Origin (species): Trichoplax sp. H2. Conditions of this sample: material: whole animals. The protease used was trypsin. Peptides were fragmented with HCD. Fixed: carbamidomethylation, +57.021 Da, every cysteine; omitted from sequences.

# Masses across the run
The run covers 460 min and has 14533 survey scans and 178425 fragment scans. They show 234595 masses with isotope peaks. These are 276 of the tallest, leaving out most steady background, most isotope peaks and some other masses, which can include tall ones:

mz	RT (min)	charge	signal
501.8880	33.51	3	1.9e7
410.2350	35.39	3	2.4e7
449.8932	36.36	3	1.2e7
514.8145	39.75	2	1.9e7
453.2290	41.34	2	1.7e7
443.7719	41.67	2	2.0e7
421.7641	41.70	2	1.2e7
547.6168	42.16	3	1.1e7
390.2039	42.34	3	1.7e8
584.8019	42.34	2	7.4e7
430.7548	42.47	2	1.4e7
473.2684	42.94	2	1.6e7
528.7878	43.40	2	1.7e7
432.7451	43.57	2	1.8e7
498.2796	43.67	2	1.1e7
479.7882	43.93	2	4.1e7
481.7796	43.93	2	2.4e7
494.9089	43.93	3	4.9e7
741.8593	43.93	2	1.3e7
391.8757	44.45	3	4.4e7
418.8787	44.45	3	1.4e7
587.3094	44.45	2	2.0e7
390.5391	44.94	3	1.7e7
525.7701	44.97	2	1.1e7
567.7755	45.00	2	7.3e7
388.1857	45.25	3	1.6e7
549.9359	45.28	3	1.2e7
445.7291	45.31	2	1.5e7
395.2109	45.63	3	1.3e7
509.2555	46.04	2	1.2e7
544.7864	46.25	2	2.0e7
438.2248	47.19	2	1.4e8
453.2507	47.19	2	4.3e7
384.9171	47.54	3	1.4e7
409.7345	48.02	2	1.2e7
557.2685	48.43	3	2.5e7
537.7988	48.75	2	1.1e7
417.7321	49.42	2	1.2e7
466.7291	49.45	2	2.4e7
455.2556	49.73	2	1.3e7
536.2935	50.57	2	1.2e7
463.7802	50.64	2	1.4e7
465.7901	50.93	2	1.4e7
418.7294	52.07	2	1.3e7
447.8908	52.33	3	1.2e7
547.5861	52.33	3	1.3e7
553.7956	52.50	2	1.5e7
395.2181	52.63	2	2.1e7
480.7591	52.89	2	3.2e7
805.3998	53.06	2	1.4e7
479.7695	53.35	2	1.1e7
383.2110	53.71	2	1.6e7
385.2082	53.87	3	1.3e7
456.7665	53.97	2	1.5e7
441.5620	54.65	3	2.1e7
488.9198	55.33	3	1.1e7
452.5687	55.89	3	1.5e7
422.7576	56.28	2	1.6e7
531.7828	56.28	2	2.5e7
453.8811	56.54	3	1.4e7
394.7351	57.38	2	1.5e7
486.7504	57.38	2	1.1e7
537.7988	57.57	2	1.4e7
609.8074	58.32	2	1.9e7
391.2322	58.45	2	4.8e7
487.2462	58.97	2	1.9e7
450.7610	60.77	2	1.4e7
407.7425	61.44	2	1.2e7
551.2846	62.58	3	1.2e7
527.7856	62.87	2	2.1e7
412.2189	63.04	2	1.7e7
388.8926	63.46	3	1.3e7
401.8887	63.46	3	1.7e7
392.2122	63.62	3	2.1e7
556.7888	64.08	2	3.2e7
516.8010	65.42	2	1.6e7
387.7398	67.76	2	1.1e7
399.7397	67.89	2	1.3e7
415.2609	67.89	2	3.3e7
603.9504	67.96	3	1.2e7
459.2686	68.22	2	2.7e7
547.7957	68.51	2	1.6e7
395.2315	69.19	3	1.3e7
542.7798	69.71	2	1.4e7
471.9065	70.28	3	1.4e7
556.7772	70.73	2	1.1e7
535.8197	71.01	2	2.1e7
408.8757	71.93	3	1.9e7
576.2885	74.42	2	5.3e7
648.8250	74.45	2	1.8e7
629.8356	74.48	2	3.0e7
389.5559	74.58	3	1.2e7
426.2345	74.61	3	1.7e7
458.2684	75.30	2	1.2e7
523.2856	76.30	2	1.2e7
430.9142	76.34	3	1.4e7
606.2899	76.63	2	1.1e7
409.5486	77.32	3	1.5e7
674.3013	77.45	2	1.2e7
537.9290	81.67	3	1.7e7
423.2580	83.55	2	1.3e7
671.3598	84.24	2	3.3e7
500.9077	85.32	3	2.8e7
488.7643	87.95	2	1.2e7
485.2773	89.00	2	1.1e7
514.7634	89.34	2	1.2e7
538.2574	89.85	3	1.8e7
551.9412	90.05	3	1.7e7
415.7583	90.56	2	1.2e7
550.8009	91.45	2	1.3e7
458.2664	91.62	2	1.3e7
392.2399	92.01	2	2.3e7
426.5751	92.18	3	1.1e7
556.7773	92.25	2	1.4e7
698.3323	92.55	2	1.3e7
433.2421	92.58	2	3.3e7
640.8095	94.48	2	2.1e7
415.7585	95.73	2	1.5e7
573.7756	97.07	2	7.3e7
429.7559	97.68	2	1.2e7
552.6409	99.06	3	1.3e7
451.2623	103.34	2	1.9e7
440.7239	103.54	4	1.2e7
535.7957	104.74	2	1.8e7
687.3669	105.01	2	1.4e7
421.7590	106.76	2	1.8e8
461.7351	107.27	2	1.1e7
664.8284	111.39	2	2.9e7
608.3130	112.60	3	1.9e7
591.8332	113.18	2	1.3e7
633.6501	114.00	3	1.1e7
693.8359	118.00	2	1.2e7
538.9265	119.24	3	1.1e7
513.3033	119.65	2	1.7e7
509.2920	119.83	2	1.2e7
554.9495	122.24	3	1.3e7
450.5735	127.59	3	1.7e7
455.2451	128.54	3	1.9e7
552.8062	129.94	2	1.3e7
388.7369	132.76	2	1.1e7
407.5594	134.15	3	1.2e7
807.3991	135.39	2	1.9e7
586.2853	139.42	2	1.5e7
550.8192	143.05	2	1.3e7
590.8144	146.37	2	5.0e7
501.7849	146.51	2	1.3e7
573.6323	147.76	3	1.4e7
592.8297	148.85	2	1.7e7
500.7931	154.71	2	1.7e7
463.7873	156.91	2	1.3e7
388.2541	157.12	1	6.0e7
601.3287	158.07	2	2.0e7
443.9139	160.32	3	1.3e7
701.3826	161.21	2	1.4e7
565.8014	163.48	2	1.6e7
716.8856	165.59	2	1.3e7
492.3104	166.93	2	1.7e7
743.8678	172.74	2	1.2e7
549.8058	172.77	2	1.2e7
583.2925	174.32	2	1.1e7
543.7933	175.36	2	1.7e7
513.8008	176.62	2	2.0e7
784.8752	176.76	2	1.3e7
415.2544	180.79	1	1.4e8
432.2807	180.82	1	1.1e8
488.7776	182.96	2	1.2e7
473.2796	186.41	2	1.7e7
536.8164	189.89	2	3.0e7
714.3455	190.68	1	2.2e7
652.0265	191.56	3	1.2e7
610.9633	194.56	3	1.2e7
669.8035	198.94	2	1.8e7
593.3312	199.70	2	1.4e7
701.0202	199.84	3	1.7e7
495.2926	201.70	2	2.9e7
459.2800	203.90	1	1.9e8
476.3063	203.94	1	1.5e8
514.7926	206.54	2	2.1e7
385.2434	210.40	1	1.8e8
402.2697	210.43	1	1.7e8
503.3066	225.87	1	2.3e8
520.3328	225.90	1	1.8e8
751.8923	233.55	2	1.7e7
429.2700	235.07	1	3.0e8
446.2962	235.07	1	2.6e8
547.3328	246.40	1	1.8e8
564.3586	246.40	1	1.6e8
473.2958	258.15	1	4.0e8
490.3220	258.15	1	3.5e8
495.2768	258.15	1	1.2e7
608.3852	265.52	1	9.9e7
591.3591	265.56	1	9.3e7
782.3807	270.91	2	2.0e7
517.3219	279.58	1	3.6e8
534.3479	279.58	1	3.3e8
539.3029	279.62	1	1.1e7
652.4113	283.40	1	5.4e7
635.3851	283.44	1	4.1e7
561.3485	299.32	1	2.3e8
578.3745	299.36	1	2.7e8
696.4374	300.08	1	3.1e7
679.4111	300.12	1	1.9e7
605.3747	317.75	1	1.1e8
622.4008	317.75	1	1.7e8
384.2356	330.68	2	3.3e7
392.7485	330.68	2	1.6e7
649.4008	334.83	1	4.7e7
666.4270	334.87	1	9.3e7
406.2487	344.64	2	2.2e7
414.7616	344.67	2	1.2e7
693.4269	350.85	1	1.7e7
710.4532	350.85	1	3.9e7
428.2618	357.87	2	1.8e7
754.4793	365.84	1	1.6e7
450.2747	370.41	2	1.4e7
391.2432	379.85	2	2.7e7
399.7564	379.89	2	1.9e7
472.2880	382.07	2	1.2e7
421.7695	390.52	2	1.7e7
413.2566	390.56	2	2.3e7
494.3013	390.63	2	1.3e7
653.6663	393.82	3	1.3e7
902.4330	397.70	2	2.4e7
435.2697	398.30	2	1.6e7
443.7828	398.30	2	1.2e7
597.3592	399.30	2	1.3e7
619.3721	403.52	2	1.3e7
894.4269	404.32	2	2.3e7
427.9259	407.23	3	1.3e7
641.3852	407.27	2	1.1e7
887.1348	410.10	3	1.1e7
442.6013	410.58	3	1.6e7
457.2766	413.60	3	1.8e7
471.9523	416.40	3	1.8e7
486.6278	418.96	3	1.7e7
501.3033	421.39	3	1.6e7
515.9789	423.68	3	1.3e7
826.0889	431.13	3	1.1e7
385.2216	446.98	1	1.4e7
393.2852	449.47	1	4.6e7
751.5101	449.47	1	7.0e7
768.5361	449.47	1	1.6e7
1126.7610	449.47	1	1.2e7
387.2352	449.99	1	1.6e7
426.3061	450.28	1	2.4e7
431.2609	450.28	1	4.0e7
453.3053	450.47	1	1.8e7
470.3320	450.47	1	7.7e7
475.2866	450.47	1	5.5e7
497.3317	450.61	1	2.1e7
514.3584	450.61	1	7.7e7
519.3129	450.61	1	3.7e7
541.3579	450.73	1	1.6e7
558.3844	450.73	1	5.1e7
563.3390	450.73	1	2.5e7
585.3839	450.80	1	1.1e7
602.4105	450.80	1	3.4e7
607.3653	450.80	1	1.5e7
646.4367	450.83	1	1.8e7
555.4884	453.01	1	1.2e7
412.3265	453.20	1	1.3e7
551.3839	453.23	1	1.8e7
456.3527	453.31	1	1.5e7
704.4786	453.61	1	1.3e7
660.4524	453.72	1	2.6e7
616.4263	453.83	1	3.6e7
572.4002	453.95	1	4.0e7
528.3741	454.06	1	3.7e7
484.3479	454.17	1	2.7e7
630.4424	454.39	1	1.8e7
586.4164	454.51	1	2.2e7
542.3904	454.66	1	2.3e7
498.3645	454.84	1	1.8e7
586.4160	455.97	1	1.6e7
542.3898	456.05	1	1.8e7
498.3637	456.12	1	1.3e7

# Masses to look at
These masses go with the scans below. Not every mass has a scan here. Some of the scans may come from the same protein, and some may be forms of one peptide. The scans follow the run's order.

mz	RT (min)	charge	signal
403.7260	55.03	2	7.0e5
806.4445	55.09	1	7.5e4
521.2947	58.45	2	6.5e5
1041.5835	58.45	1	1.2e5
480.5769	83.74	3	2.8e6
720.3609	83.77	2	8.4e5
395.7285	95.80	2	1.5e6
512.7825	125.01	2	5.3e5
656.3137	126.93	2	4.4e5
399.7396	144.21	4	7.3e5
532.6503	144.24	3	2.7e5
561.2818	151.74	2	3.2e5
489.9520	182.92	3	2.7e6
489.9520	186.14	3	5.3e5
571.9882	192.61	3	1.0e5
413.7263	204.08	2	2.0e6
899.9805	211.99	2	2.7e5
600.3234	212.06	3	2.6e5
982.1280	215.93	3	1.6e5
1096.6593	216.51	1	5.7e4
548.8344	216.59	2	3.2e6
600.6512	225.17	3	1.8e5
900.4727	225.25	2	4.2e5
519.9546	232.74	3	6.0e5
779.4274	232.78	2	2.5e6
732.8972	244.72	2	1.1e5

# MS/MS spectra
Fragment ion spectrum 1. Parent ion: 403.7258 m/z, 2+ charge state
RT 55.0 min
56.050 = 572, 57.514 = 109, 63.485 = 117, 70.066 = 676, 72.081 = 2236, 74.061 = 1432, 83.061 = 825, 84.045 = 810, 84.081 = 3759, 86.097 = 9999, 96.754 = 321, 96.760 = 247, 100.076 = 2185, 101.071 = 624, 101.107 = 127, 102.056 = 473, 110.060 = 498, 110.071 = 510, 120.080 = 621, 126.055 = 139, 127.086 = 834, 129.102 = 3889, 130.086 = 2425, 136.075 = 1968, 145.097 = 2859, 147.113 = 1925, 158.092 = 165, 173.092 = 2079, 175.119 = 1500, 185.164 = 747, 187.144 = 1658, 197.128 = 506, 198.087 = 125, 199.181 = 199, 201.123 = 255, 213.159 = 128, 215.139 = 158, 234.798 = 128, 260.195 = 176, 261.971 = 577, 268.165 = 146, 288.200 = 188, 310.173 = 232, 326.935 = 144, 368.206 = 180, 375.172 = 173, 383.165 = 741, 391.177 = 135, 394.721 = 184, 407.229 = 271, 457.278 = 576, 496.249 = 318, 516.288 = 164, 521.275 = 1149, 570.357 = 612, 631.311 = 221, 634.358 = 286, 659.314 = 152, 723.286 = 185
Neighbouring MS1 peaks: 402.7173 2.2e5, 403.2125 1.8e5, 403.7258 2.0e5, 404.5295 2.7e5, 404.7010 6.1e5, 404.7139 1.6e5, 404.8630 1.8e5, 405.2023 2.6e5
Fragment assignments: imm T (74.061), imm K-NH3 (84.081), imm L/I (86.097), imm K (101.107), y1-H2O+ (129.102), y1-NH3+ (130.086), a2+ (145.097), y1+ (147.113), b2+ (173.092), y2+ (260.195), b3-H2O+ (268.165), y6++ (368.206), int INM[Oxidation] (375.172), parent-H2O++ (394.721), y3+ (407.229), y4-CH4SO+ (457.278), y4+ (521.275), y5-CH4SO+ (570.357), y5+ (634.358)
What it could be:
  ATINM[Oxidation]LK: 99%
From: Large ribosomal subunit protein uL30 (TRIADDRAFT_36785, B3SD15, Trichoplax adhaerens)

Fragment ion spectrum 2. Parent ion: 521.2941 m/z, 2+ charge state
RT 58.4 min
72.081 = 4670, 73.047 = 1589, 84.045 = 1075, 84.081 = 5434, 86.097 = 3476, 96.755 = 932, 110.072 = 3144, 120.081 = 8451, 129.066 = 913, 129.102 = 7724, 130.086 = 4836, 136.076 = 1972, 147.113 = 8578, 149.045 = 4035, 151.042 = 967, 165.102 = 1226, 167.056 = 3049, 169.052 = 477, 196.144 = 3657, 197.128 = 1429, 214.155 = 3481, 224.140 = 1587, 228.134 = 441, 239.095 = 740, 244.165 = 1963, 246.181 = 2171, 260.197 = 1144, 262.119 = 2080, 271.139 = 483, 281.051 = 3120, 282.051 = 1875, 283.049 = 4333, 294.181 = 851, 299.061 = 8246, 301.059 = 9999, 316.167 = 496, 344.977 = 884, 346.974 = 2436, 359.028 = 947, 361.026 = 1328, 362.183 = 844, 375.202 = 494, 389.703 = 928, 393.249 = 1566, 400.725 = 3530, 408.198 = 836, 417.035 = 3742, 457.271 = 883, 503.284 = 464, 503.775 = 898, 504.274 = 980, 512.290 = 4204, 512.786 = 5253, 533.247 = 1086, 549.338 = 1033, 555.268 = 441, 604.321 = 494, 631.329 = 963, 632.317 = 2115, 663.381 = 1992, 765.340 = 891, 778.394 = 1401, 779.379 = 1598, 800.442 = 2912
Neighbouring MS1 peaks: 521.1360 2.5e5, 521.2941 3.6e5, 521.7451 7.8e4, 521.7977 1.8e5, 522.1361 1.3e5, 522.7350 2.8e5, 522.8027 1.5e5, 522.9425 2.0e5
Fragment assignments: imm V (72.081), imm Q-NH3 (84.045), imm K-NH3 (84.081), imm L/I (86.097), imm H (110.072), imm F (120.081), y1-H2O+ (129.102), y1-NH3+ (130.086), y1+ (147.113), a2+ (214.155), b2-H2O+ (224.140), y2+ (246.181), int NGV (271.139), b6-H2O++ (316.167), b3-NH3+ (362.183), b7-H2O++ (389.703), y3+ (393.249), y7++ (400.725), int HNGV (408.198), y8++ (457.271), parent-H2O++ (512.290), parent-NH3++ (512.786), b5-NH3+ (533.247), y5+ (549.338), b6-H2O+ (631.329), b6-NH3+ (632.317), y6+ (663.381), b7-H2O+ (778.394), b7-NH3+ (779.379), y7+ (800.442)
What it could be:
  QIHNGVFVK: 99%
From: Large ribosomal subunit protein uL30 (TRIADDRAFT_36785, B3SD15, Trichoplax adhaerens)

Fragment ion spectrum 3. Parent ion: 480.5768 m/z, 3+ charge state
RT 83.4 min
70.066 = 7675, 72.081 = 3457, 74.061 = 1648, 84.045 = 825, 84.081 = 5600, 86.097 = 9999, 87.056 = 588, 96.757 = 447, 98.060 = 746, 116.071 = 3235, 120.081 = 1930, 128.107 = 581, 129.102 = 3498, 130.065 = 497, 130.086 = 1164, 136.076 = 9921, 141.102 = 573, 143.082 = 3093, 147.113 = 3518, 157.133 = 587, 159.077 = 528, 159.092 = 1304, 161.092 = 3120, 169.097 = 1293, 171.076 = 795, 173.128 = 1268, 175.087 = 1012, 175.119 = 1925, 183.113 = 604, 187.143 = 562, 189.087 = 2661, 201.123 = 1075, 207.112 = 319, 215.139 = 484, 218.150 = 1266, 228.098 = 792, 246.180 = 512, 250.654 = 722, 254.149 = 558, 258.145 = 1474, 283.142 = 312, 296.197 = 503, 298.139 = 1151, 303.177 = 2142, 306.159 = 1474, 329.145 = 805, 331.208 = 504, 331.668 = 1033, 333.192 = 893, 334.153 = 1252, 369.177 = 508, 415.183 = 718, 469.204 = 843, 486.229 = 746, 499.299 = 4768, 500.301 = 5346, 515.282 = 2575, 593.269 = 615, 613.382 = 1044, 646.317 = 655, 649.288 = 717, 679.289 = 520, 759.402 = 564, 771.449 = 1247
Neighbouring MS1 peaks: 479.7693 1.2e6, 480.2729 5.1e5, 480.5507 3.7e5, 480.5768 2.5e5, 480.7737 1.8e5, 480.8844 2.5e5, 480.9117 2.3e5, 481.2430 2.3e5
Fragment assignments: imm P (70.066), y1++ (74.061), imm E-H2O (84.045), imm K-NH3 (84.081), imm L/I (86.097), imm N (87.056), y1-H2O+ (129.102), y1-NH3+ (130.086), imm Y (136.076), y1+ (147.113), y2-NH3+ (201.123), y2+ (218.150), b2+ (258.145), int PAE (298.139), int PAEA (369.177), b4-NH3+ (469.204), b4+ (486.229), y5+ (515.282), b5+ (649.288)
What it could be:
  KENNYYLPAEAK: 99%
From: Large ribosomal subunit protein uL30 (TRIADDRAFT_36785, B3SD15, Trichoplax adhaerens)

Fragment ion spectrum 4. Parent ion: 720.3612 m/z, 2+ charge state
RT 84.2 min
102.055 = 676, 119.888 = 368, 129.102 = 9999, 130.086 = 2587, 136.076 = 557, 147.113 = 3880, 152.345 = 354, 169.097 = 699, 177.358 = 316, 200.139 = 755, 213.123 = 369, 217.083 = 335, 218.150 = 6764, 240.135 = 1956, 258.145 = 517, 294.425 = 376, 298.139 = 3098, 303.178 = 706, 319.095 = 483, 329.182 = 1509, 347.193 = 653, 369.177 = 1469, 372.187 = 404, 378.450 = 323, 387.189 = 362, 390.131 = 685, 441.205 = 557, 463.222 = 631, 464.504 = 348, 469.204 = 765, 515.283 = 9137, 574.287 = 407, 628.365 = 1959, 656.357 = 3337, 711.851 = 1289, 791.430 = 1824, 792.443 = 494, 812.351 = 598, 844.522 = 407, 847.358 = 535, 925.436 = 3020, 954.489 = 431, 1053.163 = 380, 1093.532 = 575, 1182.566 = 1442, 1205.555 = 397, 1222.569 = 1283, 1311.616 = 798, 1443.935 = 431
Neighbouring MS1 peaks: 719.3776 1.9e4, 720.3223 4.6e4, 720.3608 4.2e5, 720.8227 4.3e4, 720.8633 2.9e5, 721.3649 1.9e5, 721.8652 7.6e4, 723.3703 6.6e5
Same neutral mass as scan 3, in a different charge state. Shared peaks include that scan's b2+, y1+, y2+ and y5+.
Fragment assignments: imm E (102.055), y1-H2O+ (129.102), y1-NH3+ (130.086), imm Y (136.076), y1+ (147.113), int PA (169.097), y2-H2O+ (200.139), y2+ (218.150), b2-H2O+ (240.135), b2+ (258.145), int PAE (298.139), y3-H2O+ (329.182), y3+ (347.193), int PAEA (369.177), b3+ (372.187), b7++ (463.222), b4-NH3+ (469.204), y5+ (515.283), y6+ (628.365), parent-NH3++ (711.851), y7+ (791.430), b6+ (812.351), b7+ (925.436), y8+ (954.489), b9+ (1093.532), y10+ (1182.566), b10-NH3+ (1205.555), b10+ (1222.569), y11+ (1311.616)
What it could be:
  KENNYYLPAEAK: 99%
From: Large ribosomal subunit protein uL30 (TRIADDRAFT_36785, B3SD15, Trichoplax adhaerens)

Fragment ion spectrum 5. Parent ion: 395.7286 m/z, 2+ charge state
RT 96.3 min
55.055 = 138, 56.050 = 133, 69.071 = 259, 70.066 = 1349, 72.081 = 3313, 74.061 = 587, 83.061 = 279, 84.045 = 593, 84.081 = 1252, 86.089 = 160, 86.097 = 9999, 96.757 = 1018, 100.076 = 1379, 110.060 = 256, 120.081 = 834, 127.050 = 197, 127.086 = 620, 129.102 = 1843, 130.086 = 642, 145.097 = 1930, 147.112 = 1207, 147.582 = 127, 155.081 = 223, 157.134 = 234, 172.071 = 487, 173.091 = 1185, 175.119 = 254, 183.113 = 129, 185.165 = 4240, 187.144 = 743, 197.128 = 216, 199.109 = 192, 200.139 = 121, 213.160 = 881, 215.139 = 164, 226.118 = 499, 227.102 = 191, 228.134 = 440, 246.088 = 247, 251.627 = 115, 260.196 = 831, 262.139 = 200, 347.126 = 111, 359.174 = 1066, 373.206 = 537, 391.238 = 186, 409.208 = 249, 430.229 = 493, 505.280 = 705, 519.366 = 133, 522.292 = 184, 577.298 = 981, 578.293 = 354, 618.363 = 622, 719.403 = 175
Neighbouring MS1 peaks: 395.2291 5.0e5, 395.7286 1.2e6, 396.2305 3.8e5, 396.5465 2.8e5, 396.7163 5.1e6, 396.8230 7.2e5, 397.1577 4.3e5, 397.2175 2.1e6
Relative to scan 1, the neutral mass is about 15.99 Da lighter. Shared peaks include that scan's b2+, y1+ and y2+. Moved by the same mass: that scan's y3+ to 391.238, y4+ to 505.280, y5+ to 618.363.
Fragment assignments: imm T (74.061), imm K-NH3 (84.081), imm L/I (86.097), y1-H2O+ (129.102), y1-NH3+ (130.086), a2+ (145.097), y1+ (147.112), b2-H2O+ (155.081), b2+ (173.091), y2+ (260.196), int INM (359.174), y3+ (391.238), y4+ (505.280), y5+ (618.363), y6+ (719.403)
What it could be:
  ATINMLK: 99%
From: Large ribosomal subunit protein uL30 (TRIADDRAFT_36785, B3SD15, Trichoplax adhaerens)

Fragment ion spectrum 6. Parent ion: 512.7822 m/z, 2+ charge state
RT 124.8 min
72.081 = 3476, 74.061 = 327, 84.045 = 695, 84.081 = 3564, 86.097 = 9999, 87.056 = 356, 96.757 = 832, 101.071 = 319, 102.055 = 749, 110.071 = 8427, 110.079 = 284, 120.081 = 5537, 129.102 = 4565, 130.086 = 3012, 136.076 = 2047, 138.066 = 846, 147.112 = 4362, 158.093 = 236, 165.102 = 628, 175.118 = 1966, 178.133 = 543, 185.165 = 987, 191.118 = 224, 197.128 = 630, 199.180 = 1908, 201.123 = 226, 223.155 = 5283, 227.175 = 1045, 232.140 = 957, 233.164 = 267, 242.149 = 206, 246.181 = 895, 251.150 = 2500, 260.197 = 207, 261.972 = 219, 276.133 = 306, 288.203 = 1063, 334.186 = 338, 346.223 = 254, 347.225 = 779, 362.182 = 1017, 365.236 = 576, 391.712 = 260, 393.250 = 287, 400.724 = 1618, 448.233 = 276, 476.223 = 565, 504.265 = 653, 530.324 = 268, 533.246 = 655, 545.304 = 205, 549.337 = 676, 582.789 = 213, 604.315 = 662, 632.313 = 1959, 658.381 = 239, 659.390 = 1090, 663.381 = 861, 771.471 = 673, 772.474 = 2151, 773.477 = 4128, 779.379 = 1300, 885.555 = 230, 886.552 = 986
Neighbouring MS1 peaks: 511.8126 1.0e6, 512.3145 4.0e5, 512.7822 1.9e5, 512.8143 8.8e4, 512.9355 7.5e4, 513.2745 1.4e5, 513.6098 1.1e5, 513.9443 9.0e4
Compared with scan 2, this peptide measures about 17.02 Da lighter. The peaks in common include that scan's y1+, y2+, y3+, y5+, y6+ and y7++.
Fragment assignments: imm V (72.081), a1+ (84.045), imm K-NH3 (84.081), imm L/I (86.097), imm N (87.056), imm Q (101.071), imm H (110.071), imm F (120.081), y1-H2O+ (129.102), y1-NH3+ (130.086), y1+ (147.112), a2+ (197.128), int IH-CO (223.155), y2+ (246.181), int IH (251.150), a3+ (334.186), b3+ (362.182), y3+ (393.250), y7++ (400.724), a4+ (448.233), b4+ (476.223), parent-NH3++ (504.265), b5+ (533.246), y5+ (549.337), a6+ (604.315), b6+ (632.313), y6+ (663.381), b7+ (779.379)
What it could be:
  [Gln->pyro-Glu]-QIHNGVFVK: 99%
From: Large ribosomal subunit protein uL30 (TRIADDRAFT_36785, B3SD15, Trichoplax adhaerens)

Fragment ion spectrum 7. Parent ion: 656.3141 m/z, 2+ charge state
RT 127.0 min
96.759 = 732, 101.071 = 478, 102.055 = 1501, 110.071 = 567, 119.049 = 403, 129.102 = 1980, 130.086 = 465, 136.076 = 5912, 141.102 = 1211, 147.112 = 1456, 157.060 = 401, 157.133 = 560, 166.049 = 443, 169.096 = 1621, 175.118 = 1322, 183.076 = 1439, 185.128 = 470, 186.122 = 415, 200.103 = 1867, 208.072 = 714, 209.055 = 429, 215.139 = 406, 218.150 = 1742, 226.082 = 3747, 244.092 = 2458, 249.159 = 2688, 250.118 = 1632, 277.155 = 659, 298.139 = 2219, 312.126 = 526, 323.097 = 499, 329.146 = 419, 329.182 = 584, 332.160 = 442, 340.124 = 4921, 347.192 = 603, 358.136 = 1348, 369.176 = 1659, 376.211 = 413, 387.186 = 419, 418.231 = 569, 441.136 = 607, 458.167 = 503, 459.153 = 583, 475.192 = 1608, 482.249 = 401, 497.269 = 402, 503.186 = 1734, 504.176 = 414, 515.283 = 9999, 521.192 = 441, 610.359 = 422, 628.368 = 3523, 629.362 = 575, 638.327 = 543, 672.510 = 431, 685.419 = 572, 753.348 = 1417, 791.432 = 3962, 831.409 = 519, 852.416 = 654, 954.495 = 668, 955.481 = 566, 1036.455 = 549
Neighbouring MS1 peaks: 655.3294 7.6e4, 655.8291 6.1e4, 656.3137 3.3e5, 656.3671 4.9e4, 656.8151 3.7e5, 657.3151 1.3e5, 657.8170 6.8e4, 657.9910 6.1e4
Compared with scan 4, this peptide measures about 128.09 Da lighter. Recurring here: that scan's y1+, y2+, y3+, y5+, y6+, y7+ and y8+. Moved by the same mass: scan 4's b3+ to 244.092 (b2+ here).
Fragment assignments: a1+ (102.055), y1-H2O+ (129.102), y1-NH3+ (130.086), imm Y (136.076), int PA-CO (141.102), y1+ (147.112), int PA (169.096), y2+ (218.150), b2-H2O+ (226.082), b2+ (244.092), int YL-CO (249.159), int YL (277.155), int PAE (298.139), y3-H2O+ (329.182), b3-H2O+ (340.124), y3+ (347.192), b3+ (358.136), int PAEA (369.176), y4+ (418.231), y5-H2O+ (497.269), b4-H2O+ (503.186), b4-NH3+ (504.176), y5+ (515.283), b4+ (521.192), y6-H2O+ (610.359), y6+ (628.368), y7+ (791.432), y8+ (954.495)
What it could be:
  ENNYYLPAEAK: 99%
From: Large ribosomal subunit protein uL30 (TRIADDRAFT_36785, B3SD15, Trichoplax adhaerens)

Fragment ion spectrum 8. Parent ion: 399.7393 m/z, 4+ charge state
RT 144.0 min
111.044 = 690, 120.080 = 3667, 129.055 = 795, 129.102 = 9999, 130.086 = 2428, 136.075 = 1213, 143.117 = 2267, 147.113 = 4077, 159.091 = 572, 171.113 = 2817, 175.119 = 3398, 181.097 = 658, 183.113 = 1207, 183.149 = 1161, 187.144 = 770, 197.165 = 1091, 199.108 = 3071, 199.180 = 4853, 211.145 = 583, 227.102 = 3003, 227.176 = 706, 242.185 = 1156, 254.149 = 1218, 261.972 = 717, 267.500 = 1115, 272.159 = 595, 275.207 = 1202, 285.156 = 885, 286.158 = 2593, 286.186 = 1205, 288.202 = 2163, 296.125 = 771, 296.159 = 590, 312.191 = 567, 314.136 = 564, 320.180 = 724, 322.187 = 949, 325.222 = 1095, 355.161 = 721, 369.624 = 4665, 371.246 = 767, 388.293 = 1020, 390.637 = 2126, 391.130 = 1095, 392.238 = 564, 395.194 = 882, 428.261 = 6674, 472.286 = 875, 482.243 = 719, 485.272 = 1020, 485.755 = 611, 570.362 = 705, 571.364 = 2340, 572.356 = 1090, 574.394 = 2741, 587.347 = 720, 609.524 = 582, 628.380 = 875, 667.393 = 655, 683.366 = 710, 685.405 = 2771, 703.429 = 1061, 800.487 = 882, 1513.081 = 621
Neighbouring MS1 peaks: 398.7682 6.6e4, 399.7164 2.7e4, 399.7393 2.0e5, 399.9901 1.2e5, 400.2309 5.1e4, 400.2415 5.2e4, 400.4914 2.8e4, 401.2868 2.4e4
Fragment assignments: y1-H2O+ (129.102), y1-NH3+ (130.086), y1+ (147.113), y7+++ (267.500), y2+ (275.207), b3-NH3+ (355.161), y3+ (388.293), y7-NH3++ (392.238), b4+ (485.272), y5+ (574.394), b6+ (683.366), y6+ (703.429), y7+ (800.487)
What it could be:
  NEKLPTLPESVLKK: 99%
From: Large ribosomal subunit protein uL30 (TRIADDRAFT_36785, B3SD15, Trichoplax adhaerens)

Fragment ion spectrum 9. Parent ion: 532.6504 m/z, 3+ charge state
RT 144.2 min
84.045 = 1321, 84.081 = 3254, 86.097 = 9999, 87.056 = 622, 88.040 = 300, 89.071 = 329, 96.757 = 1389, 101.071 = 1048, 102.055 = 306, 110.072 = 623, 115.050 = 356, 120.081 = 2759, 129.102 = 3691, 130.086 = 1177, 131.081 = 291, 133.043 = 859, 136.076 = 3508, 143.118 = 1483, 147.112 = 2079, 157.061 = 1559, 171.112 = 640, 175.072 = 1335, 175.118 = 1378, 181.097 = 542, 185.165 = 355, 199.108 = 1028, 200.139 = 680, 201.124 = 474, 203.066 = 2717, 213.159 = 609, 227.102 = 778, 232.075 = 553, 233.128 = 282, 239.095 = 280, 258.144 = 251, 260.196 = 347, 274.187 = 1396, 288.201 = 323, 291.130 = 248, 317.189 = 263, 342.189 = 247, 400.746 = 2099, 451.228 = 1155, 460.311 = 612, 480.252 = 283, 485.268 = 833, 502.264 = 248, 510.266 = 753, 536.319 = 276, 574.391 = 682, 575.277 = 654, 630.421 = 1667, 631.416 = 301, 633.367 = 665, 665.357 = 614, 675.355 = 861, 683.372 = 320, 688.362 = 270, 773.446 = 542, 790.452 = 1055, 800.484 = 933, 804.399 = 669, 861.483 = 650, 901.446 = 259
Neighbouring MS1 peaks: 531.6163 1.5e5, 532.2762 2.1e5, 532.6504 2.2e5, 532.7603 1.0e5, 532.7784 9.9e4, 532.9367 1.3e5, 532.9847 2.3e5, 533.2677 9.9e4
Same neutral mass as scan 8, at another charge and at about the same time. Shared peaks include that scan's b4+, b6+, y1+, y5+ and y7+.
Fragment assignments: imm E-H2O (84.045), imm K-NH3 (84.081), imm L/I (86.097), a1+ (87.056), imm E (102.055), y1-H2O+ (129.102), y1-NH3+ (130.086), y1+ (147.112), b6++ (342.189), y7++ (400.746), b4+ (485.268), y5+ (574.391), b6-H2O+ (665.357), b6+ (683.372), y7+ (800.484)
What it could be:
  NEKLPTLPESVLKK: 90%
From: Large ribosomal subunit protein uL30 (TRIADDRAFT_36785, B3SD15, Trichoplax adhaerens)
Probably mixed in: SDACGISLIK/2 at m/z 532.28, with b2+ (203.066), y2+ (260.196), y4+ (460.311), y6+ (630.421), y7+ (790.452), y8+ (861.483)

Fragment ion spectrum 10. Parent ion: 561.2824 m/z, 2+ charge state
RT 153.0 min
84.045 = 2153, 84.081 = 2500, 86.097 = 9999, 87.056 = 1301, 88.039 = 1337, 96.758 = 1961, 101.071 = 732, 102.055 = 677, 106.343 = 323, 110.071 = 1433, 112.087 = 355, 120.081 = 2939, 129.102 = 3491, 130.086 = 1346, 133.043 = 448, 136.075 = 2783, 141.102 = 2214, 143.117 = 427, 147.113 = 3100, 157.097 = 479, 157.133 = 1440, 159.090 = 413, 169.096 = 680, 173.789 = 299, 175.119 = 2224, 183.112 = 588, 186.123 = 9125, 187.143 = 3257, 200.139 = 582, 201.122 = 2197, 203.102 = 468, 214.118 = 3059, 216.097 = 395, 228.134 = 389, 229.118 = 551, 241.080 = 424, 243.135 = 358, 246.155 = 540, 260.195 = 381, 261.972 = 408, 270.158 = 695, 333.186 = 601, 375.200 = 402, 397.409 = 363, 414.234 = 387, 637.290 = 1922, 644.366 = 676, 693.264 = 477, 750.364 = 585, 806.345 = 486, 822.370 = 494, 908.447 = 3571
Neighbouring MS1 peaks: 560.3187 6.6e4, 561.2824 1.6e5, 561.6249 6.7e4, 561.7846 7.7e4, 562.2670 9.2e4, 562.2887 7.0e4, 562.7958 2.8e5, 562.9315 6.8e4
Fragment assignments: imm E-H2O (84.045), imm L/I (86.097), a1+ (87.056), imm D (88.039), imm E (102.055), imm R-NH3 (112.087), imm F (120.081), int VG-CO (129.102), int VG (157.097), y1+ (175.119), a2+ (186.123), b2+ (214.118), y2+ (246.155), y3+ (375.200), y5+ (637.290), y6+ (750.364), y8+ (908.447)
What it could be:
  NVGTIFDEAR: 99%
From: GyrI-like small molecule binding domain-containing protein (TRIADDRAFT_53491, B3RPD1, Trichoplax adhaerens)

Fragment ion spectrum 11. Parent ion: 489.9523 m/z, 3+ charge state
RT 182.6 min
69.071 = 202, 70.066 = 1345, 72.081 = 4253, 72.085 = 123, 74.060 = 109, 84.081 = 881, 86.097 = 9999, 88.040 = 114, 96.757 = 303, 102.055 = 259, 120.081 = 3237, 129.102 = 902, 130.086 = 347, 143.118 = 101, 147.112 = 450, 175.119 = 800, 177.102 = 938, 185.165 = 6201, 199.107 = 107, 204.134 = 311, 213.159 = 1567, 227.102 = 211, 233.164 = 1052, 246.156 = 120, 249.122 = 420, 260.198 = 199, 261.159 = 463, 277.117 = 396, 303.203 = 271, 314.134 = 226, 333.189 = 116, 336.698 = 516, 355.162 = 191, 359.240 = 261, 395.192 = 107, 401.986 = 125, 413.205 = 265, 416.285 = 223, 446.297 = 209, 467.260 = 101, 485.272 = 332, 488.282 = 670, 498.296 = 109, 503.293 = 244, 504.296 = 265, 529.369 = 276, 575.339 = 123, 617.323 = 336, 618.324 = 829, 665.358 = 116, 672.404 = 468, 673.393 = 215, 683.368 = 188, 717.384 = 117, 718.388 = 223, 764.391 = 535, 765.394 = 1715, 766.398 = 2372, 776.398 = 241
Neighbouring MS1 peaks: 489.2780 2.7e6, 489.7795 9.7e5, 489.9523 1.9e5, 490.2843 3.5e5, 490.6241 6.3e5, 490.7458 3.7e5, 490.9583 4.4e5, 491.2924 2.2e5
Compared with scan 8, the neutral mass is about 128.09 Da lighter. Shared peaks include that scan's b4+, b6+ and y1+. Shifted by that mass: scan 8's y3+ to 260.198 (y2+ here), y5+ to 446.297 (y4+ here), y6+ to 575.339 (y5+ here), y7+ to 672.404 (y6+ here).
Fragment assignments: imm P (70.066), imm V (72.081), y1++ (74.060), imm K-NH3 (84.081), imm L/I (86.097), imm E (102.055), y1-H2O+ (129.102), y1-NH3+ (130.086), y1+ (147.112), int PT (199.107), int PE (227.102), y2+ (260.198), int PES (314.134), b6-H2O++ (333.189), y6++ (336.698), b3-NH3+ (355.162), int PESV (413.205), y4+ (446.297), b4-H2O+ (467.260), b4+ (485.272), y5+ (575.339), b6-H2O+ (665.358), y6+ (672.404), b6+ (683.368)
What it could be:
  NEKLPTLPESVLK: 99%
From: Large ribosomal subunit protein uL30 (TRIADDRAFT_36785, B3SD15, Trichoplax adhaerens)
Probably mixed in: VIFEELAR/2 at m/z 488.78, with y1+ (175.119), b2+ (213.159), y2+ (246.156), y3+ (359.240), y4+ (488.282), y5+ (617.323), y6+ (764.391)

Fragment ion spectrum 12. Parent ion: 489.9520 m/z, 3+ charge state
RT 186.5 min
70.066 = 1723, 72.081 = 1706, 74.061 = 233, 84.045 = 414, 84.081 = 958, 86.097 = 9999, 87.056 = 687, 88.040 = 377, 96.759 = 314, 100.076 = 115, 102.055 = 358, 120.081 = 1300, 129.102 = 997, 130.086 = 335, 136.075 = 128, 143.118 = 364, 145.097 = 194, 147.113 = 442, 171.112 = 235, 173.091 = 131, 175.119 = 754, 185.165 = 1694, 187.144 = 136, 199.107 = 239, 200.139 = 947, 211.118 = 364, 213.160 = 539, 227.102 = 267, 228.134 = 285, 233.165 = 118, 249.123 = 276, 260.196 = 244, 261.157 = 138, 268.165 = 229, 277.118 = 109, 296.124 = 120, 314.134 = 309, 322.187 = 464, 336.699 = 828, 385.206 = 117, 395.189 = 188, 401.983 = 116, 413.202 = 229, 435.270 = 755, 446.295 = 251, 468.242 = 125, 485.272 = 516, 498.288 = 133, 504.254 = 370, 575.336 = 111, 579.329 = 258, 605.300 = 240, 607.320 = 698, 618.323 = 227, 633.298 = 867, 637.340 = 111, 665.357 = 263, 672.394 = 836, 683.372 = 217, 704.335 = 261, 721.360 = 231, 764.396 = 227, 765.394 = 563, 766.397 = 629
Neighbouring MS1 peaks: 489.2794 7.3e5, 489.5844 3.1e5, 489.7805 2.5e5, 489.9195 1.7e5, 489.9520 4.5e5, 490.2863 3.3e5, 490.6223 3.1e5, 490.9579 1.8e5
Same precursor as scan 11, but 4 min later. The peaks in common include scan 11's b6+, y1+, y1++, y2+, y4+, y5+, y6+ and y6++.
Fragment assignments: imm P (70.066), imm V (72.081), y1++ (74.061), imm E-H2O (84.045), imm K-NH3 (84.081), imm L/I (86.097), a1+ (87.056), imm E (102.055), y1-H2O+ (129.102), y1-NH3+ (130.086), y1+ (147.113), int PT-CO (171.112), int VL-CO (185.165), int PT (199.107), int VL (213.160), int PE (227.102), y2+ (260.196), int PES-H2O (296.124), int PES (314.134), y6++ (336.699), int PESV (413.202), y4+ (446.295), b4-NH3+ (468.242), b4+ (485.272), y5+ (575.336), b6-H2O+ (665.357), y6+ (672.394), b6+ (683.372)
What it could be:
  NEKLPTLPESVLK: 99%
From: Large ribosomal subunit protein uL30 (TRIADDRAFT_36785, B3SD15, Trichoplax adhaerens)
Probably mixed in: ARFEELNGDLFR/3 at m/z 489.58, with y1+ (175.119), y2+ (322.187), y3+ (435.270), b4+ (504.254), y5+ (607.320), b5+ (633.298), y6+ (721.360)

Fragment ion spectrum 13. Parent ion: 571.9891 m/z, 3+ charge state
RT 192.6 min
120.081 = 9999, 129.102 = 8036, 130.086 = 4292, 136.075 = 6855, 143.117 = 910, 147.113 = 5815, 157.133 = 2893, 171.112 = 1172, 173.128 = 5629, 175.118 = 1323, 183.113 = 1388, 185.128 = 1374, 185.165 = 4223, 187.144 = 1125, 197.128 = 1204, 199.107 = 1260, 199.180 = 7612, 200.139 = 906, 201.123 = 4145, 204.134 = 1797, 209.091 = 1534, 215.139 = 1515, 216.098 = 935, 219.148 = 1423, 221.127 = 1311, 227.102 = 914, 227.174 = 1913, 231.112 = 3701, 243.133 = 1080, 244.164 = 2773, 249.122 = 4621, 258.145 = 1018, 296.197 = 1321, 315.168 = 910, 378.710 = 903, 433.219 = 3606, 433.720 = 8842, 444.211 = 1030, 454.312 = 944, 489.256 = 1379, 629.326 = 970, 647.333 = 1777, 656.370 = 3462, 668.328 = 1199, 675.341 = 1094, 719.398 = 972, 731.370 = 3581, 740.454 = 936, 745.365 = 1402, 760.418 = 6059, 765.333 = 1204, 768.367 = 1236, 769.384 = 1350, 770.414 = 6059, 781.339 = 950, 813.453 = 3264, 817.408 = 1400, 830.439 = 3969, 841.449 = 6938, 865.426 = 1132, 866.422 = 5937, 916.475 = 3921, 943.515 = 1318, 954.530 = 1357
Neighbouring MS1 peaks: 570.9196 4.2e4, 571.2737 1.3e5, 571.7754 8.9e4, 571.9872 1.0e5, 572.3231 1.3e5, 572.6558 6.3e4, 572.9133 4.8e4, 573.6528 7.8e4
Fragment assignments: y1-H2O+ (129.102), y1-NH3+ (130.086), y1+ (147.113), y2+ (204.134), b4-NH3++ (219.148), int SLG (258.145), y6-H2O++ (315.168), int IENS (444.211), b4+ (454.312), y6-H2O+ (629.326), y6+ (647.333), b6+ (656.370), y7+ (760.418), b7+ (770.414), a8+ (813.453), b8+ (841.449), b9+ (954.530)
What it could be:
  RIALSDNAIIENSLGK: 99%
From: Large ribosomal subunit protein uL30 (TRIADDRAFT_36785, B3SD15, Trichoplax adhaerens)

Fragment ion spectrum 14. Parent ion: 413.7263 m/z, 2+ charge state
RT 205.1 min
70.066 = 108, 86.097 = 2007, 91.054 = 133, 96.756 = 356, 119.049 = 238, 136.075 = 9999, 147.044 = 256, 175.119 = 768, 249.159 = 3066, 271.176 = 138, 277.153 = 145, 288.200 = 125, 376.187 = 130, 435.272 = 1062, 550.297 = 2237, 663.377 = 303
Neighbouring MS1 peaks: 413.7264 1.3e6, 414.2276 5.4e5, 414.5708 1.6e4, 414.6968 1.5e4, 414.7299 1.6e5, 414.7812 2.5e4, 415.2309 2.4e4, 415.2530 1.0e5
Fragment assignments: imm L/I (86.097), imm Y (136.075), a2+ (249.159), b2+ (277.153), y5+ (550.297), y6+ (663.377)
What it could be:
  YLQAGFK: 80%
From: GyrI-like small molecule binding domain-containing protein (TRIADDRAFT_53491, B3RPD1, Trichoplax adhaerens), if the peptide is right

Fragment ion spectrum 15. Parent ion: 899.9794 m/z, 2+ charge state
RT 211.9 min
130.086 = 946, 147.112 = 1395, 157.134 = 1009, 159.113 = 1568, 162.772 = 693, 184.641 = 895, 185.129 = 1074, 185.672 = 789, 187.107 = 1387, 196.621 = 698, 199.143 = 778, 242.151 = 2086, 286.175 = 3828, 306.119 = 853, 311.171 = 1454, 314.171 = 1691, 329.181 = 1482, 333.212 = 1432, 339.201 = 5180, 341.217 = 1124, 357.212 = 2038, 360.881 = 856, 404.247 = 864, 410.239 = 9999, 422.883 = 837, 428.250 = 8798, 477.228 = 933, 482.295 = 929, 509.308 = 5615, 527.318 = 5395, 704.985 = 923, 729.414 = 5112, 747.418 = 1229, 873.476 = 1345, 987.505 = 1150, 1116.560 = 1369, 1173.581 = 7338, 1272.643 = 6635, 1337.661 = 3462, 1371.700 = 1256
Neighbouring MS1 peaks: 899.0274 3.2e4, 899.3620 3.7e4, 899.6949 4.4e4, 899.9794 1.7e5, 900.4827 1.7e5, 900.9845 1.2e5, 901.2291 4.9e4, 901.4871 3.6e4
Fragment assignments: y1-NH3+ (130.086), y1+ (147.112), a2+ (159.113), b2+ (187.107), int VV (199.143), int VAA (242.151), b3+ (286.175), y3+ (333.212), b4-H2O+ (339.201), int VVAA (341.217), b4+ (357.212), y4+ (404.247), b5-H2O+ (410.239), b5+ (428.250), b6-H2O+ (509.308), b6+ (527.318), y7+ (729.414), y9+ (873.476), y10+ (987.505), y11+ (1116.560), y12+ (1173.581), y13+ (1272.643), y14+ (1371.700)
What it could be:
  SVVAAVVGENGSPIDASVK: 99%
From: GyrI-like small molecule binding domain-containing protein (TRIADDRAFT_53491, B3RPD1, Trichoplax adhaerens)

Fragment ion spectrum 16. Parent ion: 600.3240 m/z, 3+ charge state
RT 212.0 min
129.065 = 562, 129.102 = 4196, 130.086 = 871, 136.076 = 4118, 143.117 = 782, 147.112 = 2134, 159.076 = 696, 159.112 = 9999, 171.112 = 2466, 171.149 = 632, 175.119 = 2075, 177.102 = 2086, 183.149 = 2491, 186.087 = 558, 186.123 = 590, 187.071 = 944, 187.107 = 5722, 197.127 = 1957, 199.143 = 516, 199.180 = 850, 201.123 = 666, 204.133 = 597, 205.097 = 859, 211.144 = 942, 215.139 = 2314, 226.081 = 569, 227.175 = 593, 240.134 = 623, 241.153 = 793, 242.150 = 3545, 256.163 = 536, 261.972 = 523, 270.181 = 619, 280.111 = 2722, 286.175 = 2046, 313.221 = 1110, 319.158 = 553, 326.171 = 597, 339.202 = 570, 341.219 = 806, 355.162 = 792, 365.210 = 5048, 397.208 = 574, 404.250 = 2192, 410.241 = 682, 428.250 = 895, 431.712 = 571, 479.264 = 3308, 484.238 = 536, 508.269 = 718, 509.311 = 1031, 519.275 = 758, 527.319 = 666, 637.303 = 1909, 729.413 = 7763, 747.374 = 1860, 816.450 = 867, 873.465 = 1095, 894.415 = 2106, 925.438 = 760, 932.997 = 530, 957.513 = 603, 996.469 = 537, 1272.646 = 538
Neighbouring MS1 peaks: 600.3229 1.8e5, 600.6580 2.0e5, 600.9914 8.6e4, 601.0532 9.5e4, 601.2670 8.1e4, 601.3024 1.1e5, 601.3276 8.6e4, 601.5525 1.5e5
Same neutral mass as scan 15, at another charge and at about the same time. Shared peaks include that scan's b3+, b5+, b6+, y1+, y4+, y7+, y9+ and y13+.
Fragment assignments: y1-H2O+ (129.102), y1-NH3+ (130.086), int VA-CO (143.117), y1+ (147.112), int AS (159.076), a2+ (159.112), int VA (171.112), int VV-CO (171.149), int PI-CO (183.149), int GE (187.071), b2+ (187.107), int VV (199.143), int PI (211.144), int VAA (242.150), int VVG (256.163), int VVA (270.181), b3+ (286.175), int PID (326.171), b4-H2O+ (339.202), int VVAA (341.219), y7++ (365.210), int PIDA (397.208), y4+ (404.250), b5-H2O+ (410.241), b5+ (428.250), int PIDAS (484.238), b6-H2O+ (509.311), y5+ (519.275), b6+ (527.319), y7+ (729.413), y8+ (816.450), y9+ (873.465), y13+ (1272.646)
What it could be:
  SVVAAVVGENGSPIDASVK: 99%
From: GyrI-like small molecule binding domain-containing protein (TRIADDRAFT_53491, B3RPD1, Trichoplax adhaerens)

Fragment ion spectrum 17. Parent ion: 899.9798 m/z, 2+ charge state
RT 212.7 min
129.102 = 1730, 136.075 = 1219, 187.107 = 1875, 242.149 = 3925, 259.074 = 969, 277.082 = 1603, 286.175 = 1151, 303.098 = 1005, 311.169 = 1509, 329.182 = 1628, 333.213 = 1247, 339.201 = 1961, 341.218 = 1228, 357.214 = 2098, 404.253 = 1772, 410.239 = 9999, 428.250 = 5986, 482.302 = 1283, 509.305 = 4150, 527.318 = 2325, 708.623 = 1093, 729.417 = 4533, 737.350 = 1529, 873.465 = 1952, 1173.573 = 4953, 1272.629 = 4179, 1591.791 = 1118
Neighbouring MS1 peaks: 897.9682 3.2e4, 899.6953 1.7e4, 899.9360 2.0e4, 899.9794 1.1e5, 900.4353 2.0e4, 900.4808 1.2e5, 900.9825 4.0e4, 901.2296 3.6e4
The same precursor as scan 15. Shared peaks include scan 15's b5+, b6+, y3+, y4+, y7+, y9+, y12+ and y13+.
Fragment assignments: y1-H2O+ (129.102), b2+ (187.107), int VAA (242.149), b3+ (286.175), y3+ (333.213), b4-H2O+ (339.201), int VVAA (341.218), b4+ (357.214), y4+ (404.253), b5-H2O+ (410.239), b5+ (428.250), b6-H2O+ (509.305), b6+ (527.318), y7+ (729.417), y9+ (873.465), y12+ (1173.573), y13+ (1272.629)
What it could be:
  SVVAAVVGENGSPIDASVK: 99%
From: GyrI-like small molecule binding domain-containing protein (TRIADDRAFT_53491, B3RPD1, Trichoplax adhaerens)

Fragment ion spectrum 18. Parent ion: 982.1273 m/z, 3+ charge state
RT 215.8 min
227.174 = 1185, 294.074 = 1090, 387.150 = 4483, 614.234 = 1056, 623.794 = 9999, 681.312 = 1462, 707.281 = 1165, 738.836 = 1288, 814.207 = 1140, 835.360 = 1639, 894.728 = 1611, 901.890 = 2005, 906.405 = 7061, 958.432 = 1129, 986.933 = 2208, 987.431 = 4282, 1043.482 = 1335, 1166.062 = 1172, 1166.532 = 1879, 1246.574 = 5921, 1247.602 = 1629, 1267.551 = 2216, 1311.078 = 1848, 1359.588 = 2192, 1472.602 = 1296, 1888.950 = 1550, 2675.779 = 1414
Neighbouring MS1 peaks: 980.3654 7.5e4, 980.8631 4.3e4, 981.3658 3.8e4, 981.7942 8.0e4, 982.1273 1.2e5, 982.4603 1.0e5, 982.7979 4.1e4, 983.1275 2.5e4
Fragment assignments: b2+ (227.174), int PSSD (387.150), y10++ (623.794), y11++ (681.312), y5+ (707.281), y12++ (738.836), y6+ (835.360), y14++ (901.890), y24+++ (906.405), y15++ (958.432), y16++ (986.933), y16++ isotope (987.431), y17++ (1043.482), y10+ (1246.574)
What it could be:
  LLPSSDGSTLGIYYDDPNTVKEENCR picked at isotope +1: 90%
From: GyrI-like small molecule binding domain-containing protein (TRIADDRAFT_53491, B3RPD1, Trichoplax adhaerens)

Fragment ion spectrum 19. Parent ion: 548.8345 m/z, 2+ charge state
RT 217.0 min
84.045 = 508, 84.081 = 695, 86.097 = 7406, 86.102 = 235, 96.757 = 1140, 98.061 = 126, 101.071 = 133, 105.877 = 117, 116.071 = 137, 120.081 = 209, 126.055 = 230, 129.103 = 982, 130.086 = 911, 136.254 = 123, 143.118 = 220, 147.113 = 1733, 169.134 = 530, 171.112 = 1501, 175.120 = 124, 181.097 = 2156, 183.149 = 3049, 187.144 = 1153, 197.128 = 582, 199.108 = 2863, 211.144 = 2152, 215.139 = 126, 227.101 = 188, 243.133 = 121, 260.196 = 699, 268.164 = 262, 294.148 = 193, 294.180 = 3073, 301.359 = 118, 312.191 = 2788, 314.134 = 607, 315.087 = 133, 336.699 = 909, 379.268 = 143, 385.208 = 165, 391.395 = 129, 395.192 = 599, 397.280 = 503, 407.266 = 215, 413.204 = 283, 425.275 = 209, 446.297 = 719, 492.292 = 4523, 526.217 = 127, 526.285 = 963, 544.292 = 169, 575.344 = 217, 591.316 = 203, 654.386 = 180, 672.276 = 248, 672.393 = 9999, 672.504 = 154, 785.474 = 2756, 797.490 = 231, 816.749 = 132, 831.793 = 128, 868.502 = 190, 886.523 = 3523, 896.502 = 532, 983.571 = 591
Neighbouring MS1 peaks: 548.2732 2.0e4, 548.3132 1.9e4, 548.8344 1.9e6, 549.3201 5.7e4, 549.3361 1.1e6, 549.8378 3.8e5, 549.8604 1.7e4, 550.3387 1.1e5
Compared with scan 12, the neutral mass is about 371.18 Da lighter. The peaks in common include that scan's y1+, y2+, y4+, y5+, y6+ and y6++. Shifted by that mass: scan 12's b6+ to 312.191 (b3+ here).
Fragment assignments: imm E-H2O (84.045), imm K-NH3 (84.081), imm L/I (86.097), y1-H2O+ (129.103), y1-NH3+ (130.086), y1+ (147.113), int PT-CO (171.112), int PT-H2O (181.097), a2+ (183.149), int TL-CO (187.144), int TL-H2O (197.128), int PT (199.108), b2+ (211.144), int TL (215.139), int PE (227.101), y2+ (260.196), b3-H2O+ (294.180), b3+ (312.191), int PES (314.134), y6++ (336.699), a4+ (397.280), b4-H2O+ (407.266), int PESV (413.204), b4+ (425.275), y4+ (446.297), y9++ (492.292), int PESVL (526.285), y5+ (575.344), y6-H2O+ (654.386), y6+ (672.393), y7+ (785.474), y8+ (886.523), y9+ (983.571)
What it could be:
  LPTLPESVLK: 99%
From: Large ribosomal subunit protein uL30 (TRIADDRAFT_36785, B3SD15, Trichoplax adhaerens)

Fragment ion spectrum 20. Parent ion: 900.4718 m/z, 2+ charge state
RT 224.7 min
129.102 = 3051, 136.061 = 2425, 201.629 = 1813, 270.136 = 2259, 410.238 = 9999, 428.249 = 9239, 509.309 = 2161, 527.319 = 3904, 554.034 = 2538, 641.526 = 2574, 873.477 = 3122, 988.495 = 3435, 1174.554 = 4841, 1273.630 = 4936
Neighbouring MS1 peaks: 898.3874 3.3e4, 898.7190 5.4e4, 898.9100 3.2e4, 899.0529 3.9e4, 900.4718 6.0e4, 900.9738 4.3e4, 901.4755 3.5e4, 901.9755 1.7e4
Relative to scan 16, this peptide measures about 0.98 Da heavier. The peaks in common include scan 16's b5+, b6+ and y9+. Shifted by that mass: scan 16's y13+ to 1273.630.
Fragment assignments: y1-H2O+ (129.102), b5-H2O+ (410.238), b5+ (428.249), b6-H2O+ (509.309), b6+ (527.319), y9+ (873.477), y10+ (988.495), y12+ (1174.554), y13+ (1273.630)
What it could be:
  SVVAAVVGEN[Deamidated]GSPIDASVK: 90%
From: GyrI-like small molecule binding domain-containing protein (TRIADDRAFT_53491, B3RPD1, Trichoplax adhaerens)

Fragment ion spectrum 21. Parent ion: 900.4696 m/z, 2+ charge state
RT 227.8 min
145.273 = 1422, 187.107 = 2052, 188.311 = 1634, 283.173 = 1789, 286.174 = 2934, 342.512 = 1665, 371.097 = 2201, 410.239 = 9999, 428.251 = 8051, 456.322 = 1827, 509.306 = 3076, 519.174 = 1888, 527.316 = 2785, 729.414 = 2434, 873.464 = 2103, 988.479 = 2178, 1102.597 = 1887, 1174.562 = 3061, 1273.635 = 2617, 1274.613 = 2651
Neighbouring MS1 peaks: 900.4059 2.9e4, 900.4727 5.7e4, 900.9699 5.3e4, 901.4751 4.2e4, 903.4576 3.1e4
Same precursor as scan 20, but 3 min later. Shared peaks include that scan's b5+, b6+, y9+, y10+, y12+ and y13+.
Fragment assignments: b2+ (187.107), b3+ (286.174), b5-H2O+ (410.239), b5+ (428.251), b6-H2O+ (509.306), b6+ (527.316), y7+ (729.414), y9+ (873.464), y10+ (988.479), y12+ (1174.562), y13+ (1273.635)
What it could be:
  SVVAAVVGEN[Deamidated]GSPIDASVK: 90%
From: GyrI-like small molecule binding domain-containing protein (TRIADDRAFT_53491, B3RPD1, Trichoplax adhaerens)

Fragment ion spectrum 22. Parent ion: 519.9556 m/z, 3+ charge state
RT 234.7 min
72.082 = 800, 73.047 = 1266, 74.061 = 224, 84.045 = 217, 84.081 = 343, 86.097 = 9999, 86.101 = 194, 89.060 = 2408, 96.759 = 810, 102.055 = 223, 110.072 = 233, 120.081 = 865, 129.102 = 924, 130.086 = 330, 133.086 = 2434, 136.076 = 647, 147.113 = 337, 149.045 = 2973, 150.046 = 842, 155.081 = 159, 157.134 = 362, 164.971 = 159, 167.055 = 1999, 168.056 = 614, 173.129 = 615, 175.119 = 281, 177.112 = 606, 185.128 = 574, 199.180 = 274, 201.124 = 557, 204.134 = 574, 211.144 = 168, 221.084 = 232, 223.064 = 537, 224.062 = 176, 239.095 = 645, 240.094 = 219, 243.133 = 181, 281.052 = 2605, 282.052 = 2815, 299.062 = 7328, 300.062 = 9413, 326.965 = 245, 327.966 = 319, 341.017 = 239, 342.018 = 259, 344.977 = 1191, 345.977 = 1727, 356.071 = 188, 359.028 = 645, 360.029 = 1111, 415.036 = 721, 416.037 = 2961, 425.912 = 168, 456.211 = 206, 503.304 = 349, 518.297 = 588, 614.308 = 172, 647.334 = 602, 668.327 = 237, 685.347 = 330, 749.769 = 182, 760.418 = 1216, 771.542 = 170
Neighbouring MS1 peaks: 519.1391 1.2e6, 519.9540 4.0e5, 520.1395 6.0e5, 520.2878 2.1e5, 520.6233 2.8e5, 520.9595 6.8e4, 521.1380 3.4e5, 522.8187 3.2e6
Compared with scan 13, the neutral mass is about 156.10 Da lighter. The peaks in common include scan 13's y1+, y2+, y6+ and y7+. Moved by the same mass: that scan's b7+ to 614.308 (b6+ here), b8+ to 685.347 (b7+ here).
Fragment assignments: y1++ (74.061), imm E-H2O (84.045), imm K-NH3 (84.081), imm L/I (86.097), imm E (102.055), y1-H2O+ (129.102), y1-NH3+ (130.086), y1+ (147.113), a2+ (157.134), b2+ (185.128), y2+ (204.134), y5+ (518.297), b6+ (614.308), y6+ (647.334), b7-NH3+ (668.327), b7+ (685.347), y7+ (760.418)
What it could be:
  IALSDNAIIENSLGK: 99%
From: Large ribosomal subunit protein uL30 (TRIADDRAFT_36785, B3SD15, Trichoplax adhaerens)

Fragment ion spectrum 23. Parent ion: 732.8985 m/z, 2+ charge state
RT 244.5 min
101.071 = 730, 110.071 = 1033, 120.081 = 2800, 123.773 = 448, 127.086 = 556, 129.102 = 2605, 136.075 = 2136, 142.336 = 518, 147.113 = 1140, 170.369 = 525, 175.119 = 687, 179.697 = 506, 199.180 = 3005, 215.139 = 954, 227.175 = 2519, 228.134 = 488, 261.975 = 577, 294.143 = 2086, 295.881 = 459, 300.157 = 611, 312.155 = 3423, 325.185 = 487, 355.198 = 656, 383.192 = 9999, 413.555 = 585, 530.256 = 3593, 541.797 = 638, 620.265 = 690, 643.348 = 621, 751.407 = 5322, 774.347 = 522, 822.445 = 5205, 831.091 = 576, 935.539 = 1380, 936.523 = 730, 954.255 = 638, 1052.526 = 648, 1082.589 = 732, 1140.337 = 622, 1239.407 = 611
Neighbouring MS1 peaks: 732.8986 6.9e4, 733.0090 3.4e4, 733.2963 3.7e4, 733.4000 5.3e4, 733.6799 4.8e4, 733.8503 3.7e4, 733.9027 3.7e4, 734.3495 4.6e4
Fragment assignments: imm Q (101.071), imm H (110.071), imm F (120.081), y1-H2O+ (129.102), y1+ (147.113), b3-H2O+ (294.143), b3+ (312.155), a4+ (355.198), b4+ (383.192), b5+ (530.256), y9++ (541.797), b6+ (643.348), y6+ (751.407), y7+ (822.445), y8+ (935.539), y9+ (1082.589)
What it could be:
  [Gln->pyro-Glu]-QTVAFIAPLEHQK: 99%
From: GyrI-like small molecule binding domain-containing protein (TRIADDRAFT_53491, B3RPD1, Trichoplax adhaerens)

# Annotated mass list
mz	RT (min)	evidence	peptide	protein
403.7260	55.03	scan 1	ATINM[Oxidation]LK	Large ribosomal subunit protein uL30 (B3SD15)
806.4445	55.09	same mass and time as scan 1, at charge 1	ATINM[Oxidation]LK	Large ribosomal subunit protein uL30 (B3SD15)
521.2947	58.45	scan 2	QIHNGVFVK	Large ribosomal subunit protein uL30 (B3SD15)
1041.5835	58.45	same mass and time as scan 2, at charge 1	QIHNGVFVK	Large ribosomal subunit protein uL30 (B3SD15)
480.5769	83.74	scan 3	KENNYYLPAEAK	Large ribosomal subunit protein uL30 (B3SD15)
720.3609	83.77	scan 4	KENNYYLPAEAK	Large ribosomal subunit protein uL30 (B3SD15)
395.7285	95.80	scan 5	ATINMLK	Large ribosomal subunit protein uL30 (B3SD15)
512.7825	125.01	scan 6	[Gln->pyro-Glu]-QIHNGVFVK	Large ribosomal subunit protein uL30 (B3SD15)
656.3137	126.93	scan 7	ENNYYLPAEAK	Large ribosomal subunit protein uL30 (B3SD15)
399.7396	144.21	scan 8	NEKLPTLPESVLKK	Large ribosomal subunit protein uL30 (B3SD15)
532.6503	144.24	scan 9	NEKLPTLPESVLKK	Large ribosomal subunit protein uL30 (B3SD15)
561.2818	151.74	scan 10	NVGTIFDEAR	GyrI-like small molecule binding domain-containing protein (B3RPD1)
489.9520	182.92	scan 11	NEKLPTLPESVLK	Large ribosomal subunit protein uL30 (B3SD15)
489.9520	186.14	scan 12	NEKLPTLPESVLK	Large ribosomal subunit protein uL30 (B3SD15)
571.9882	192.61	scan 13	RIALSDNAIIENSLGK	Large ribosomal subunit protein uL30 (B3SD15)
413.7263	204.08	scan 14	YLQAGFK (uncertain)	GyrI-like small molecule binding domain-containing protein (B3RPD1), if the peptide is right
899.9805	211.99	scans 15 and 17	SVVAAVVGENGSPIDASVK	GyrI-like small molecule binding domain-containing protein (B3RPD1)
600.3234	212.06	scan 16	SVVAAVVGENGSPIDASVK	GyrI-like small molecule binding domain-containing protein (B3RPD1)
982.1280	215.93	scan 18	LLPSSDGSTLGIYYDDPNTVKEENCR picked at isotope +1	GyrI-like small molecule binding domain-containing protein (B3RPD1)
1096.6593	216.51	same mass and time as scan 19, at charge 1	LPTLPESVLK	Large ribosomal subunit protein uL30 (B3SD15)
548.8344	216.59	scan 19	LPTLPESVLK	Large ribosomal subunit protein uL30 (B3SD15)
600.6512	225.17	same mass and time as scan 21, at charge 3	SVVAAVVGEN[Deamidated]GSPIDASVK	GyrI-like small molecule binding domain-containing protein (B3RPD1)
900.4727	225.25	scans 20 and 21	SVVAAVVGEN[Deamidated]GSPIDASVK	GyrI-like small molecule binding domain-containing protein (B3RPD1)
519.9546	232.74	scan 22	IALSDNAIIENSLGK	Large ribosomal subunit protein uL30 (B3SD15)
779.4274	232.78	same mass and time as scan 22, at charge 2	IALSDNAIIENSLGK	Large ribosomal subunit protein uL30 (B3SD15)
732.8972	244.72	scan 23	[Gln->pyro-Glu]-QTVAFIAPLEHQK	GyrI-like small molecule binding domain-containing protein (B3RPD1)

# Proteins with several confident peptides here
- Scans 1, 2, 3, 4, 5, 6, 7, 8, 9, 11, 12, 13, 19 and 22: 9 peptides of Large ribosomal subunit protein uL30 (TRIADDRAFT_36785, B3SD15, Trichoplax adhaerens). These scans cover residues 5-18, 74-85, 113-121, 125-131 and 163-178 of its 245 residues.
- Scans 10, 15, 16, 17, 18, 20, 21 and 23: 4 peptides of GyrI-like small molecule binding domain-containing protein (TRIADDRAFT_53491, B3RPD1, Trichoplax adhaerens). These scans cover residues 58-67, 69-113 and 177-189 of its 201 residues. Scan 14 may belong here too.